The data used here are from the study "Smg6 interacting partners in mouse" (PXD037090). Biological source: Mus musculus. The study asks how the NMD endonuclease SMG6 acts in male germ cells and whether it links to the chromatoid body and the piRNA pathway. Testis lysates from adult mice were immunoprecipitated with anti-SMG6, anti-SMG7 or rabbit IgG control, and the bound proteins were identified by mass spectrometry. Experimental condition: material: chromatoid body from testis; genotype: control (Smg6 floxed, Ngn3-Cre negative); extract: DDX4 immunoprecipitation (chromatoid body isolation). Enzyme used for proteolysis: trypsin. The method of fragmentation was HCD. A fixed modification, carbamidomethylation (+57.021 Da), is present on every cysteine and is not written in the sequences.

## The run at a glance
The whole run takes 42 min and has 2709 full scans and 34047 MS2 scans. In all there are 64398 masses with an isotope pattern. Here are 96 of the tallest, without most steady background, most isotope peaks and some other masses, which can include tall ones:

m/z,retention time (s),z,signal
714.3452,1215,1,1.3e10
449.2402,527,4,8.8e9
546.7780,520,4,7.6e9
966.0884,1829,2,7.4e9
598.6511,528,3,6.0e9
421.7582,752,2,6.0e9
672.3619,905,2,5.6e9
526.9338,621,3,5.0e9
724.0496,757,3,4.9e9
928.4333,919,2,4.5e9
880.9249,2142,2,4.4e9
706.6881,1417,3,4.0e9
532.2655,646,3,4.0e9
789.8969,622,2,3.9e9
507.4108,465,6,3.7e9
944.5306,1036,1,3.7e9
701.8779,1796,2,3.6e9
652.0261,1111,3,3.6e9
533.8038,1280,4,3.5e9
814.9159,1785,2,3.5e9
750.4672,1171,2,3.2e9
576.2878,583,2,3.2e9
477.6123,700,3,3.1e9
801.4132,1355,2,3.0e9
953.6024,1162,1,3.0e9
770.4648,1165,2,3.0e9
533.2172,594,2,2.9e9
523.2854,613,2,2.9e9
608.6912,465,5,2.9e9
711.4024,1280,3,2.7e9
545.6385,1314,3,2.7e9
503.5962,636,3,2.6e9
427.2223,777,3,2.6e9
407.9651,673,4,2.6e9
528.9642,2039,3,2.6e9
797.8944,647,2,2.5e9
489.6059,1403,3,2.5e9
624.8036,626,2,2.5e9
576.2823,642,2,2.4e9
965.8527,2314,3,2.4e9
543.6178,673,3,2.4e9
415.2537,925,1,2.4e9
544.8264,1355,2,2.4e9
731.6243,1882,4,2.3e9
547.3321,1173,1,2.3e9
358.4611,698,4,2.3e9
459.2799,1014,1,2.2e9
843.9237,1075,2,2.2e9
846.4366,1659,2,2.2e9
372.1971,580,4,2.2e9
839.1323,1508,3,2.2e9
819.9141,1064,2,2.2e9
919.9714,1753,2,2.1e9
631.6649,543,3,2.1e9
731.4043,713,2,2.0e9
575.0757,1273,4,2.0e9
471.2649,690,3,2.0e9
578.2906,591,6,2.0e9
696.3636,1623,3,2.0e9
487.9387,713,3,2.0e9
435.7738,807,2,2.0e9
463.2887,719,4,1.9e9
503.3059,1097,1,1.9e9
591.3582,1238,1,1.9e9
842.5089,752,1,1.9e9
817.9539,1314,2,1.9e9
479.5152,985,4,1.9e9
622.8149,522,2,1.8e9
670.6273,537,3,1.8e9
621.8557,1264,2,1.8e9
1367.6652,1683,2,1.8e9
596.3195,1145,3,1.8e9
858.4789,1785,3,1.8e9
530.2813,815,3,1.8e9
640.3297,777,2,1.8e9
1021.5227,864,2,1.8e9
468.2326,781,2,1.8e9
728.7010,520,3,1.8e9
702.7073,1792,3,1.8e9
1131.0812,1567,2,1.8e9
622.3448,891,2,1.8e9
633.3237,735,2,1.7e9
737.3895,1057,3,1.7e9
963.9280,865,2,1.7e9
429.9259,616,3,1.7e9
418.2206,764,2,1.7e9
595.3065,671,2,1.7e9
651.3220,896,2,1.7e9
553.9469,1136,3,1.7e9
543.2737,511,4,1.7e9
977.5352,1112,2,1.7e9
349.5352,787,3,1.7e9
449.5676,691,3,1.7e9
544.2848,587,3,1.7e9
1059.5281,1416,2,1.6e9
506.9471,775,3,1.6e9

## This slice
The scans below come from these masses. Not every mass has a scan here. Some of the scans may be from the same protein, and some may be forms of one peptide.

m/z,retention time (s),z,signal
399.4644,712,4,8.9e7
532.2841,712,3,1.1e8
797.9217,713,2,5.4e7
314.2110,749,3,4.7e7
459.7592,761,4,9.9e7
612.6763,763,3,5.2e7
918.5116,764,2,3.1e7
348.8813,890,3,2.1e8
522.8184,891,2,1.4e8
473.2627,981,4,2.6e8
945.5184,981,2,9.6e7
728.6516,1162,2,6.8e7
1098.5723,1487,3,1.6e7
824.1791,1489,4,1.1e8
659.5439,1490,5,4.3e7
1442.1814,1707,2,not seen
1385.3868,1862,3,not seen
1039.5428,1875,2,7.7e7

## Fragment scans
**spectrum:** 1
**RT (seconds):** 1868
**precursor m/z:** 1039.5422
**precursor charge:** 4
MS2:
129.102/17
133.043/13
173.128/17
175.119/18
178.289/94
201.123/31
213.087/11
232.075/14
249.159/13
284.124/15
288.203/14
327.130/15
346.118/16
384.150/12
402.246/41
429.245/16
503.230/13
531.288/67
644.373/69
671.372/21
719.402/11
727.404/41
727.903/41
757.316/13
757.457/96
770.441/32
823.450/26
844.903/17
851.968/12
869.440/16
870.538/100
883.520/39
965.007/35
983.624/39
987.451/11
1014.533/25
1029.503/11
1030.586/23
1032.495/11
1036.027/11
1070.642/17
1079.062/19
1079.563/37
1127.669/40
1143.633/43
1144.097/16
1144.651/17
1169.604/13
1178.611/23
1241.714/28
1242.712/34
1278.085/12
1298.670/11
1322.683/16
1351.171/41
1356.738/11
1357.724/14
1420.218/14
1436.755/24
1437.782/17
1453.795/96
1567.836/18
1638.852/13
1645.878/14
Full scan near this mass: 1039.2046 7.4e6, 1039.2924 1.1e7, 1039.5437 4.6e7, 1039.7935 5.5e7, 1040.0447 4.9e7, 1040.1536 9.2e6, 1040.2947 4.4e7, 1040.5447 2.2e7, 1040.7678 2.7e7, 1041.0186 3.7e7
Peptide: SLLNKDVIFLKDCVGPEVEQACANPDNGSIILLENLR via the M+1 peak
Confidence: 99%
Protein: Phosphoglycerate kinase 2 (Pgk2, P09041)
Fragment assignments: y7 (870.538); y13 (1453.795); y6 (757.457); y5 (644.373); y4 (531.288); b24(2+) (1351.171); y13(2+) iso1 (727.903); y3 (402.246); y13(2+) (727.404); y10 (1127.669); b8 (883.520); y8 (983.624); b19(2+) iso1 (1079.563); b17(2+) (965.007); y11 iso1 (1242.712); b7 (770.441); b2 (201.123); y11 (1241.714); b14(2+) (823.450); b18(2+) (1014.533); y13-NH3 (1436.755); b9 (1030.586); b21(2+) (1178.611); b6 (671.372); b19(2+) (1079.062); y1 (175.119); y14 (1567.836); a2 (173.128); y9 (1070.642); internal-CAN (346.118); internal-GPE (284.124); internal-NPD (327.130); y2 (288.203); internal-AC (232.075); b14 (1645.878); b21-H2O(2+) (1169.604); internal-KDCV (503.230); immonium C(cam) (133.043); y15 (1638.852); internal-PDNG (384.150); b15(2+) (851.968); internal-PD (213.087); y12 (1356.738)

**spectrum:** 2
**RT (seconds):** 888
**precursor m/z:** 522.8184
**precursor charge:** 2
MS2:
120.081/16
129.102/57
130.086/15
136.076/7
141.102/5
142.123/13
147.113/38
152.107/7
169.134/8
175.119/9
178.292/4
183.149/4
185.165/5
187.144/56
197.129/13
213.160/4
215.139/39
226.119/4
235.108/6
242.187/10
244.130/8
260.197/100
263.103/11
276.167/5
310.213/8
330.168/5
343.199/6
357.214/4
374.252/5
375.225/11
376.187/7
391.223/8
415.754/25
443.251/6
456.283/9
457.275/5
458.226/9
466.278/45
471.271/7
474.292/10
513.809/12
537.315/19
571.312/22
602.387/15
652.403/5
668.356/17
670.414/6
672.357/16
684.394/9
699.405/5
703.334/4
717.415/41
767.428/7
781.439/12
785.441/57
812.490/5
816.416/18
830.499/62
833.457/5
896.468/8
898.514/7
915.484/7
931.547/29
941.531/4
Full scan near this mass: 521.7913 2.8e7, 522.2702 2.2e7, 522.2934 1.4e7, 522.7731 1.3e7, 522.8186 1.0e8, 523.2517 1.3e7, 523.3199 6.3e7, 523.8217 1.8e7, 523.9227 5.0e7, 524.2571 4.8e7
Peptide: LTLDKVDLK
Confidence: 99%
Protein: Phosphoglycerate kinase 2 (Pgk2, P09041)
Fragment assignments: y2 (260.197); y7 (830.499); b7 (785.441); y1-H2O (129.102); a2 (187.144); y8(2+) (466.278); y6 (717.415); b2 (215.139); y1 (147.113); y8 (931.547); y7(2+) (415.754); y5 (602.387); y1-NH3 (130.086); b2-H2O (197.129); prec-H2O(2+) (513.809); y3 (375.225); y2-H2O (242.187); y4 (474.292); y4-H2O (456.283); internal-DKVD (458.226); internal-DK (244.130); b3-H2O (310.213); b7-H2O (767.428); internal-DKV (343.199); b4 (443.251); b6 (670.414); b6-H2O (652.403); y7-H2O (812.490); internal-TLD (330.168); y6-H2O (699.405); y3-H2O (357.214)

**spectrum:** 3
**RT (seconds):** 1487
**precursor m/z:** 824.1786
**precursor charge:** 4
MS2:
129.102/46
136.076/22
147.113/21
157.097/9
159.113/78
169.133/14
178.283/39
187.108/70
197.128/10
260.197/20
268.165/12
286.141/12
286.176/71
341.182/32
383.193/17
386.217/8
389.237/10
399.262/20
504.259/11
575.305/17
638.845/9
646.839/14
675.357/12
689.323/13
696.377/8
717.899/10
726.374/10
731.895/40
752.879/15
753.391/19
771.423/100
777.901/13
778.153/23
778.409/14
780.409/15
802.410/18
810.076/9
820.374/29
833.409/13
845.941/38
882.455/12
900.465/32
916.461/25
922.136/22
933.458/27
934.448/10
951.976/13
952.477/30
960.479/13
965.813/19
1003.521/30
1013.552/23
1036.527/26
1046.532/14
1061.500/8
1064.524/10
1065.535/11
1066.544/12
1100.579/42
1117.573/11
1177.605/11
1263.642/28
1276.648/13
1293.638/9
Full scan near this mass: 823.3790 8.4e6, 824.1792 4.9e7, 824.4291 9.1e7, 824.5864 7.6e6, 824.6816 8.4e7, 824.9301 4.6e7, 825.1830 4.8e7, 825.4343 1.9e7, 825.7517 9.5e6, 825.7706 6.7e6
Peptide: SVVLMSHLGRPDGIPMPDKYSLEPVADELK
Confidence: 99%
Protein: Phosphoglycerate kinase 2 (Pgk2, P09041)
Fragment assignments: y7 (771.423); a2 (159.113); b3 (286.176); b2 (187.108); y1-H2O (129.102); y10 (1100.579); b14(2+) (731.895); b16(2+) (845.941); internal-PDK (341.182); y8 (900.465); y27(3+) (1003.521); y11 (1263.642); y28(3+) (1036.527); y16(2+) (916.461); y9 (1013.552); immonium Y (136.076); y25(3+) (922.136); y1 (147.113); y2 (260.197); b4 (399.262); y26(3+) (965.813); y14(2+) (802.410); y5 (575.305); internal-PDGI (383.193); b15(2+) (780.409); b12(2+) (646.839); internal-PV-CO (169.133); b18(2+) (951.976); b13(2+) (675.357); y8-H2O (882.455); b3-H2O (268.165); internal-DGI (286.141); y4 (504.259); y3 (389.237); internal-PV (197.128); y12(2+) (696.377); y7(2+) (386.217)

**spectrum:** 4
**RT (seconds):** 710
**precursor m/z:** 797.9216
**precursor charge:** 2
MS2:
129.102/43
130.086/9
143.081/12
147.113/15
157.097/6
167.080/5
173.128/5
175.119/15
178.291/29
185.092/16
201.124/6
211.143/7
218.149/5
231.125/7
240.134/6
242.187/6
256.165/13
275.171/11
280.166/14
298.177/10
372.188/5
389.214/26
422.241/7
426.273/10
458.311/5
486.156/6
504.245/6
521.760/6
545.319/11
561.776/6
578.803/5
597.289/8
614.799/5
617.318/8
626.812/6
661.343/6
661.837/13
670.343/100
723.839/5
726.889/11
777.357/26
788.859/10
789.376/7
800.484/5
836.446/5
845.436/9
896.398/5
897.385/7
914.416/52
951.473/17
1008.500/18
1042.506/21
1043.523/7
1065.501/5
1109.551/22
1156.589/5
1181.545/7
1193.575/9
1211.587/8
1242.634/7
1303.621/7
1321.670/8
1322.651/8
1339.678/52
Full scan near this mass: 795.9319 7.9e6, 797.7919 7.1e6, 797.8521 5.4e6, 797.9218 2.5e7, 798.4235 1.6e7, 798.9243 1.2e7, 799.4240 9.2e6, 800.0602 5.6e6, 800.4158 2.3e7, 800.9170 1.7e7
Peptide: AAIPSIKHCLDNGAK
Confidence: 99%
Protein: Phosphoglycerate kinase 2 (Pgk2, P09041)
Fragment assignments: y12(2+) (670.343); y12 (1339.678); y8 (914.416); y1-H2O (129.102); y4 (389.214); y7 (777.357); y9 (1042.506); internal-PS (185.092); y1 (147.113); internal-IPS-H2O (280.166); y12-NH3(2+) (661.837); b3 (256.165); b2 (143.081); y13(2+) (726.889); y3 (275.171); internal-PSIK (426.273); internal-IPS (298.177); y1-NH3 (130.086); y6 (617.318); y12-NH3 (1322.651); y12-H2O (1321.670); y11 (1242.634); internal-IP (211.143); y8-NH3 (897.385); b5-H2O (422.241); y12-H2O(2+) (661.343); y9(2+) (521.760); y5 (504.245); internal-IK (242.187); y2-NH3 (201.124); internal-PS-CO (157.097); b8-H2O (800.484); internal-PS-H2O (167.080); y8-H2O (896.398); y4-NH3 (372.188); y2 (218.149)

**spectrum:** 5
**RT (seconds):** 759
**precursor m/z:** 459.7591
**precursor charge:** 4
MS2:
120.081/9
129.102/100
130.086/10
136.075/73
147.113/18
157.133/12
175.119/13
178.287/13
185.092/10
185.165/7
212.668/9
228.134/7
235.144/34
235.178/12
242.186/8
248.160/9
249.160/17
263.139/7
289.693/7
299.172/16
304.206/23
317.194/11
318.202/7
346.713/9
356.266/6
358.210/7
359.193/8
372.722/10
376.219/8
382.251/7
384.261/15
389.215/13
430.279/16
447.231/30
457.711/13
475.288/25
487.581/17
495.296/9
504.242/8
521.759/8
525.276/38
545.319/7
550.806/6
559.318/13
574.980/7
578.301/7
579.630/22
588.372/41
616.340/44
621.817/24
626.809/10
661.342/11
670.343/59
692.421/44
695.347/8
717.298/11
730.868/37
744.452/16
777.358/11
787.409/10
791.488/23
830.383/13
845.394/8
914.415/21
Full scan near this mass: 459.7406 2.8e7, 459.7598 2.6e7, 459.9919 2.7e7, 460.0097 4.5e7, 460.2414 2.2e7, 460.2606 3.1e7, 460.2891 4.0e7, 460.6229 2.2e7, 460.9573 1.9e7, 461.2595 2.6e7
Against scan 4, the neutral mass is about 241.18 Da heavier. Recurring here: scan 4's y1, y4, y5, y7, y8, y9(2+) and y12(2+). Shifted by that mass: scan 4's b2 to 384.261 (b4 here).
Peptide: IKAAIPSIKHCLDNGAK
Confidence: 99%
Protein: Phosphoglycerate kinase 2 (Pgk2, P09041)
Fragment assignments: y1-H2O (129.102); y12(2+) (670.343); y12(3+) (447.231); y11(2+) (621.817); y8 (914.415); y1 (147.113); b4 (384.261); y8(2+) (457.711); y4 (389.215); y7 (777.358); y12-H2O(2+) (661.342); y1-NH3 (130.086); y5 (504.242); b2 (242.186); y9(2+) (521.759); y10(2+) (578.301); y16(3+) (574.980); a4 (356.266)
Looks chimeric with: VYLACRDVDKGELAAR, charge 4, m/z 459.74; its peaks: y1 (175.119); b2 (263.139); y3 (317.194); y4 (430.279); y5 (559.318); y6 (616.340)

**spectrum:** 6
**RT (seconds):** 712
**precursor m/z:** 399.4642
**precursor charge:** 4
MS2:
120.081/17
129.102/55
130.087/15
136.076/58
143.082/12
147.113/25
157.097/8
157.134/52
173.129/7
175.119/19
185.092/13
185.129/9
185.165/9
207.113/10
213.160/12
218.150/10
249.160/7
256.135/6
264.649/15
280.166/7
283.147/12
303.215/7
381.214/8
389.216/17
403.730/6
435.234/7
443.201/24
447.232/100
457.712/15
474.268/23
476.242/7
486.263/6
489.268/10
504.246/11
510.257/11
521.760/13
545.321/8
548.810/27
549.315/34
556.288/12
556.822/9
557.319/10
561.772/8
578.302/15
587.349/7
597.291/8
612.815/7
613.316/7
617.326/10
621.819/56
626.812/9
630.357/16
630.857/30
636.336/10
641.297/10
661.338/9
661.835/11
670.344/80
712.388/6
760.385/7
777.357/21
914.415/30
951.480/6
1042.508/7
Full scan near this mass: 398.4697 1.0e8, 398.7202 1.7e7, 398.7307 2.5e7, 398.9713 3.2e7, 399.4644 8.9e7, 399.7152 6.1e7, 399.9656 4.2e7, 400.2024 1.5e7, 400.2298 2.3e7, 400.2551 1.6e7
Same neutral mass as scan 4, at another charge and at about the same time. The peaks in common include that scan's y4, y5, y6, y7, y8, y9, y9(2+) and y12(2+).
Peptide: AAIPSIKHCLDNGAK
Confidence: 99%
Protein: Phosphoglycerate kinase 2 (Pgk2, P09041)
Fragment assignments: y12(3+) (447.232); y12(2+) (670.344); y11(2+) (621.819); y1-H2O (129.102); internal-AI-CO (157.134); y8 (914.415); y1 (147.113); y7 (777.357); y4 (389.216); y1-NH3 (130.087); y8(2+) (457.712); y10(2+) (578.302); y9(2+) (521.760); internal-PS (185.092); b2 (143.082); y12-NH3(2+) (661.835); y5 (504.246); y6 (617.326); y2 (218.150); y12-H2O(2+) (661.338); internal-AI (185.129); internal-PS-CO (157.097); y11-H2O(2+) iso1 (613.316); y11-H2O(2+) (612.815); y9 (1042.508)

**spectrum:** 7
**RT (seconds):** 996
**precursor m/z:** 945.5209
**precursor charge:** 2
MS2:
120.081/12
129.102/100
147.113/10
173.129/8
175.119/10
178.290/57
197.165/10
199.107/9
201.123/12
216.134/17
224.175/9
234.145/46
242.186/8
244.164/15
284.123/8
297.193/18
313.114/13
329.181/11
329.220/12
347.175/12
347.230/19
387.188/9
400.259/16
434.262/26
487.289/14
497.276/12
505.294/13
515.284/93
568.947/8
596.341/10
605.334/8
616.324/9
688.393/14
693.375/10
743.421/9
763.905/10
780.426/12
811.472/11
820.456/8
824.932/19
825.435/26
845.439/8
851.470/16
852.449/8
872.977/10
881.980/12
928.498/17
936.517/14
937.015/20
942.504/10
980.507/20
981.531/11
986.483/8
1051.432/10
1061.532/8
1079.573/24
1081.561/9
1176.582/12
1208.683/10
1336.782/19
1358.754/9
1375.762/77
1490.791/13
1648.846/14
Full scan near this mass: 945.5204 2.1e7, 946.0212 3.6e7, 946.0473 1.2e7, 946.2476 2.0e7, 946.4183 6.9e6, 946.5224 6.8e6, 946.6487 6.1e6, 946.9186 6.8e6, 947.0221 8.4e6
Peptide: KISADPAKVEAFQASLSK
Confidence: 99%
Protein: Phosphoglycerate kinase 2 (Pgk2, P09041)
Fragment assignments: y1-H2O (129.102); b5 (515.284); y13 (1375.762); y2 (234.145); y4 (434.262); y16(2+) iso1 (825.435); y10 (1079.573); prec-NH3(2+) (937.015); y9 (980.507); y3 (347.230); y16(2+) (824.932); internal-PAK (297.193); y2-H2O (216.134); y8 (851.470); b4 (400.259); prec-H2O(2+) (936.517); y16 (1648.846); y13(2+) (688.393); y5-H2O (487.289); y5 (505.294); y14 (1490.791); internal-AFQ (347.175); b3 (329.220); internal-IS (201.123); b5-H2O (497.276); y7 (780.426); immonium F (120.081); b8 (811.472); b15-NH3(2+) (763.905); internal-PAKVEA (596.341); b13(2+) (693.375); y1 (147.113); y6-NH3 (616.324); b2-H2O (224.175); internal-ISAD (387.188); internal-ADP (284.123); internal-IS-CO (173.129); b2 (242.186)

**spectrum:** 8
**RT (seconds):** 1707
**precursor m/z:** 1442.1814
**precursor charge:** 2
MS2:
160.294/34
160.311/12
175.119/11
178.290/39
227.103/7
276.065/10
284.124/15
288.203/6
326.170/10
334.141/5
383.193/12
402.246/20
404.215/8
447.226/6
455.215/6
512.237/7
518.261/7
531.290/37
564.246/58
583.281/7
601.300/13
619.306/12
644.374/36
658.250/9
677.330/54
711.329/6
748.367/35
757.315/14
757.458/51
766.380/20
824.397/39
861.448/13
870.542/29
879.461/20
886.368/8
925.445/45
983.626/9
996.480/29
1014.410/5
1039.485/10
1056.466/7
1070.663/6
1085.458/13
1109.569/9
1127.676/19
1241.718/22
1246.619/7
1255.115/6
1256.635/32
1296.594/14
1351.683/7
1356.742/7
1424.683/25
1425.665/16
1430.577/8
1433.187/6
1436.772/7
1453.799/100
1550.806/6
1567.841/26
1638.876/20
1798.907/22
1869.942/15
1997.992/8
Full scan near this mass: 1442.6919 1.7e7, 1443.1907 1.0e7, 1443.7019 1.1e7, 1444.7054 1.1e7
Peptide: DCVGPEVEQACANPDNGSIILLENLR
Confidence: 99%
Protein: Phosphoglycerate kinase 2 (Pgk2, P09041)
Fragment assignments: y13 (1453.799); y6 (757.458); y4 (531.290); y5 (644.374); y7 (870.542); y14 (1567.841); y16 (1798.907); y11 (1241.718); y3 (402.246); y15 (1638.876); y10 (1127.676); internal-GPE (284.124); y17 (1869.942); b7 (757.315); b10 (1085.458); internal-VGPE (383.193); y1 (175.119); internal-PEV (326.170); b2 (276.065); b6 (658.250); y8 (983.626); b8 (886.368); b13 (1430.577); y18 (1997.992); y13-NH3 (1436.772); y23-NH3(2+) (1246.619); internal-PE (227.103); y12 (1356.742); y2 (288.203); y14-NH3 (1550.806); prec-H2O(2+) (1433.187); internal-PEVE (455.215); y23(2+) (1255.115); y9 (1070.663); b9 (1014.410)

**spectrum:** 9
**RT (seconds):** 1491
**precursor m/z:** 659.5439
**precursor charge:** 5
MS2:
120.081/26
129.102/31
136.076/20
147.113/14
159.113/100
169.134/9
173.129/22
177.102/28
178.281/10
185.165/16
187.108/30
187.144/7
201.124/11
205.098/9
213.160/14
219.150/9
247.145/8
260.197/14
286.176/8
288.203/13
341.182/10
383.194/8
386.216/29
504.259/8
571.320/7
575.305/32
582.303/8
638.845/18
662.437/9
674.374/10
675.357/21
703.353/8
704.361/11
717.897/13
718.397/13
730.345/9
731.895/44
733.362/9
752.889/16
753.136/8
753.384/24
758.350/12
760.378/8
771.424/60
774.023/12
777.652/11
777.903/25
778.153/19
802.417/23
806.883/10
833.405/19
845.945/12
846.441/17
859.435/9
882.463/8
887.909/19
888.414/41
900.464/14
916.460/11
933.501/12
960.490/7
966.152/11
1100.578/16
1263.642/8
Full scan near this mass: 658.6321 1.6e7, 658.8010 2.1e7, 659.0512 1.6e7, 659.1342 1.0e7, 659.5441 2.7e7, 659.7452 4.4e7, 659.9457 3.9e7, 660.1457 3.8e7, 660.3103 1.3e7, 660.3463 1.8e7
The same neutral mass as scan 3, at another charge and at about the same time. Recurring here: scan 3's y5, y7, y7(2+), y8, y10, y11, y14(2+) and y16(2+).
Peptide: SVVLMSHLGRPDGIPMPDKYSLEPVADELK
Confidence: 90%
Protein: Phosphoglycerate kinase 2 (Pgk2, P09041)
Fragment assignments: a2 (159.113); y7 (771.424); b14(2+) (731.895); y5 (575.305); y1-H2O (129.102); b2 (187.108); y7(2+) (386.216); y14(2+) (802.417); internal-SL-CO (173.129); b13(2+) (675.357); immonium Y (136.076); b16(2+) iso1 (846.441); y10 (1100.578); internal-VL-CO (185.165); y8 (900.464); internal-VL (213.160); y1 (147.113); y2 (260.197); b16(2+) (845.945); y16(2+) (916.460); internal-SL (201.124); internal-PDKYSL (704.361); y6 (674.374); internal-PDK (341.182); b3 (286.176); y4 (504.259); y8-H2O (882.463); internal-PDGI (383.194); y11 (1263.642)

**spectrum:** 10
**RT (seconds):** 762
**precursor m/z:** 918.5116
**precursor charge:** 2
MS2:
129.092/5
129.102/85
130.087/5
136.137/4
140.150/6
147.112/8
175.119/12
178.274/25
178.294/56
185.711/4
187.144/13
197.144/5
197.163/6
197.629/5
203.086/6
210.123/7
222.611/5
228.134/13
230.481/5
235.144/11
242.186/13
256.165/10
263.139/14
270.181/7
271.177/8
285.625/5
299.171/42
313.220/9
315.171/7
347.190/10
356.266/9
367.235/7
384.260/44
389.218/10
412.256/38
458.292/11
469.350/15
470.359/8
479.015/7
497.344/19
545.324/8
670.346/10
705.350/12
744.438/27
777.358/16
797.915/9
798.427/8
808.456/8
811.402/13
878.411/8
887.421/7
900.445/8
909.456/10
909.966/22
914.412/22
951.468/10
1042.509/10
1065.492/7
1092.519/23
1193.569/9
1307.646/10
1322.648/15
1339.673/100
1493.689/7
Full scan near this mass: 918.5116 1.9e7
The same neutral mass as scan 5, at another charge and at about the same time. Shared peaks include scan 5's b2, b4, y1, y4, y7, y8 and y12(2+).
Peptide: IKAAIPSIKHCLDNGAK
Confidence: 99%
Protein: Phosphoglycerate kinase 2 (Pgk2, P09041)
Fragment assignments: y12 (1339.673); y1-H2O (129.102); b4 (384.260); y8 (914.412); b5 (497.344); y7 (777.358); y12-NH3 (1322.648); a5 (469.350); b2 (242.186); y12(2+) (670.346); y4 (389.218); internal-AAI (256.165); y9 (1042.509); b3 (313.220); a4 (356.266); y15(2+) (797.915); internal-KAA (271.177); y1 (147.112); b4-NH3 (367.235); y1-NH3 (130.087)

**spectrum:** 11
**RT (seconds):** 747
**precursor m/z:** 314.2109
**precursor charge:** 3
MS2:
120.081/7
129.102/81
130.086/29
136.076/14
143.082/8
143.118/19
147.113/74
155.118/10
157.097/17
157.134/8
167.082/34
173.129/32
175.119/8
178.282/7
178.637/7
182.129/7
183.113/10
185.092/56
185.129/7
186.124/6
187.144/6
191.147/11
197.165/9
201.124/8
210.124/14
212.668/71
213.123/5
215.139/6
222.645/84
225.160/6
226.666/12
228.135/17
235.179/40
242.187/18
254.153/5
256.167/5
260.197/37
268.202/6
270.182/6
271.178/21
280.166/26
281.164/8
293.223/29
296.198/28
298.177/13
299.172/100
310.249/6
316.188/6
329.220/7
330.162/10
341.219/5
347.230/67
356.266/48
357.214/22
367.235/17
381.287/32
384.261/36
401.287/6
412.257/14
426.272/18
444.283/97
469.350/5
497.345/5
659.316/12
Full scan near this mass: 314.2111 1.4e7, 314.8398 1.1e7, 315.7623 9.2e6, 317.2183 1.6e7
Against scan 5, this peptide measures about 895.40 Da lighter. The peaks in common include scan 5's b2, b4 and y1. Shifted by that mass, divided by the ion's charge: that scan's y12(2+) to 222.645 (y4(2+) here).
Peptide: IKAAIPSIK
Confidence: 99%
Protein: Phosphoglycerate kinase 2 (Pgk2, P09041)
Fragment assignments: y4 (444.283); y4(2+) (222.645); y1-H2O (129.102); y1 (147.113); y3 (347.230); a4 (356.266); y2 (260.197); b4 (384.261); y1-NH3 (130.086); b3-NH3 (296.198); internal-IPS-H2O (280.166); internal-KAA (271.178); b2 (242.187); y4-H2O (426.272); b4-NH3 (367.235); internal-IPS (298.177); y3-H2O (329.220); b2-NH3 (225.160); y5-H2O(2+) (270.182); b7(2+) (341.219); a5 (469.350); b5 (497.345); internal-AAI (256.167)

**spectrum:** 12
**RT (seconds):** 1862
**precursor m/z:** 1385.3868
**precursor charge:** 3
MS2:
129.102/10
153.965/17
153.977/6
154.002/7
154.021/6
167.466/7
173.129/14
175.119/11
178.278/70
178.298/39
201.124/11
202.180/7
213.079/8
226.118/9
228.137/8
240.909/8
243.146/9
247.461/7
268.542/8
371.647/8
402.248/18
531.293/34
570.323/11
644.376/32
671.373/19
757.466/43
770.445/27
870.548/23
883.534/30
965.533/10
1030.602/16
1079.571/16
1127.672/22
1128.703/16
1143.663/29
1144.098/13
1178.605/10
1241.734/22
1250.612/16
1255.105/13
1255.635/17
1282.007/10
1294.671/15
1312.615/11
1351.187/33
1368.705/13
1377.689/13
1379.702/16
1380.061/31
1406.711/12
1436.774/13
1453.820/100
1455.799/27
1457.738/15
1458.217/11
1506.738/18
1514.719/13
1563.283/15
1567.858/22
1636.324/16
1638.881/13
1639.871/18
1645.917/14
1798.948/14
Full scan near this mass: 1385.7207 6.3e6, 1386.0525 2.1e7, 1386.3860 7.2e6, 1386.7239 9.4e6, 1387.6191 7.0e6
Compared with scan 8, this peptide measures about 1270.79 Da heavier. Shared peaks include scan 8's y6, y7, y10, y11, y13, y14, y15 and y23(2+).
Peptide: SLLNKDVIFLKDCVGPEVEQACANPDNGSIILLENLR
Confidence: 99%
Protein: Phosphoglycerate kinase 2 (Pgk2, P09041)
Fragment assignments: y13 (1453.820); y6 (757.466); y4 (531.293); b24(2+) (1351.187); y5 (644.376); b8 (883.534); b10 (1143.663); b7 (770.445); y7 (870.548); y11 (1241.734); y14 (1567.858); y10 (1127.672); b6 (671.373); y15 iso1 (1639.871); y3 (402.248); y29(2+) (1636.324); prec-NH3(3+) (1379.702); b9 (1030.602); y16 (1798.948); b14 (1645.917); a2 (173.129); y13-NH3 (1436.774); y23(2+) (1255.105); y15 (1638.881); b2 (201.124); y1 (175.119); b21(2+) (1178.605); internal-NK (243.146); internal-LN (228.137)

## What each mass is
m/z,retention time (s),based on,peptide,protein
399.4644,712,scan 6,AAIPSIKHCLDNGAK,Pgk2
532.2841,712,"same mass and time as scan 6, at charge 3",AAIPSIKHCLDNGAK,Pgk2
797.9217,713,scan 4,AAIPSIKHCLDNGAK,Pgk2
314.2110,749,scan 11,IKAAIPSIK,Pgk2
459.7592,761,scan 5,IKAAIPSIKHCLDNGAK,Pgk2
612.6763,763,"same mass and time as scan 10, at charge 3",IKAAIPSIKHCLDNGAK,Pgk2
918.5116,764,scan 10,IKAAIPSIKHCLDNGAK,Pgk2
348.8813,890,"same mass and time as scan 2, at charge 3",LTLDKVDLK,Pgk2
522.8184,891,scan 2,LTLDKVDLK,Pgk2
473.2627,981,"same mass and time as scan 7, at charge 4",KISADPAKVEAFQASLSK,Pgk2
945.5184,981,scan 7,KISADPAKVEAFQASLSK,Pgk2
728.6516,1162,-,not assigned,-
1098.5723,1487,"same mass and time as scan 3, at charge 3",SVVLMSHLGRPDGIPMPDKYSLEPVADELK,Pgk2
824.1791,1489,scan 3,SVVLMSHLGRPDGIPMPDKYSLEPVADELK,Pgk2
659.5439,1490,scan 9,SVVLMSHLGRPDGIPMPDKYSLEPVADELK,Pgk2
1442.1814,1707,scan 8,DCVGPEVEQACANPDNGSIILLENLR,Pgk2
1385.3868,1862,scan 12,SLLNKDVIFLKDCVGPEVEQACANPDNGSIILLENLR,Pgk2
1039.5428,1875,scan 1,SLLNKDVIFLKDCVGPEVEQACANPDNGSIILLENLR via the M+1 peak,Pgk2

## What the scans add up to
- Scans 1, 2, 3, 4, 5, 6, 7, 8, 9, 10, 11 and 12: 8 peptides of Phosphoglycerate kinase 2 (Pgk2, P09041). These scans cover residues 7-15, 40-123 and 139-156 of its 417 residues.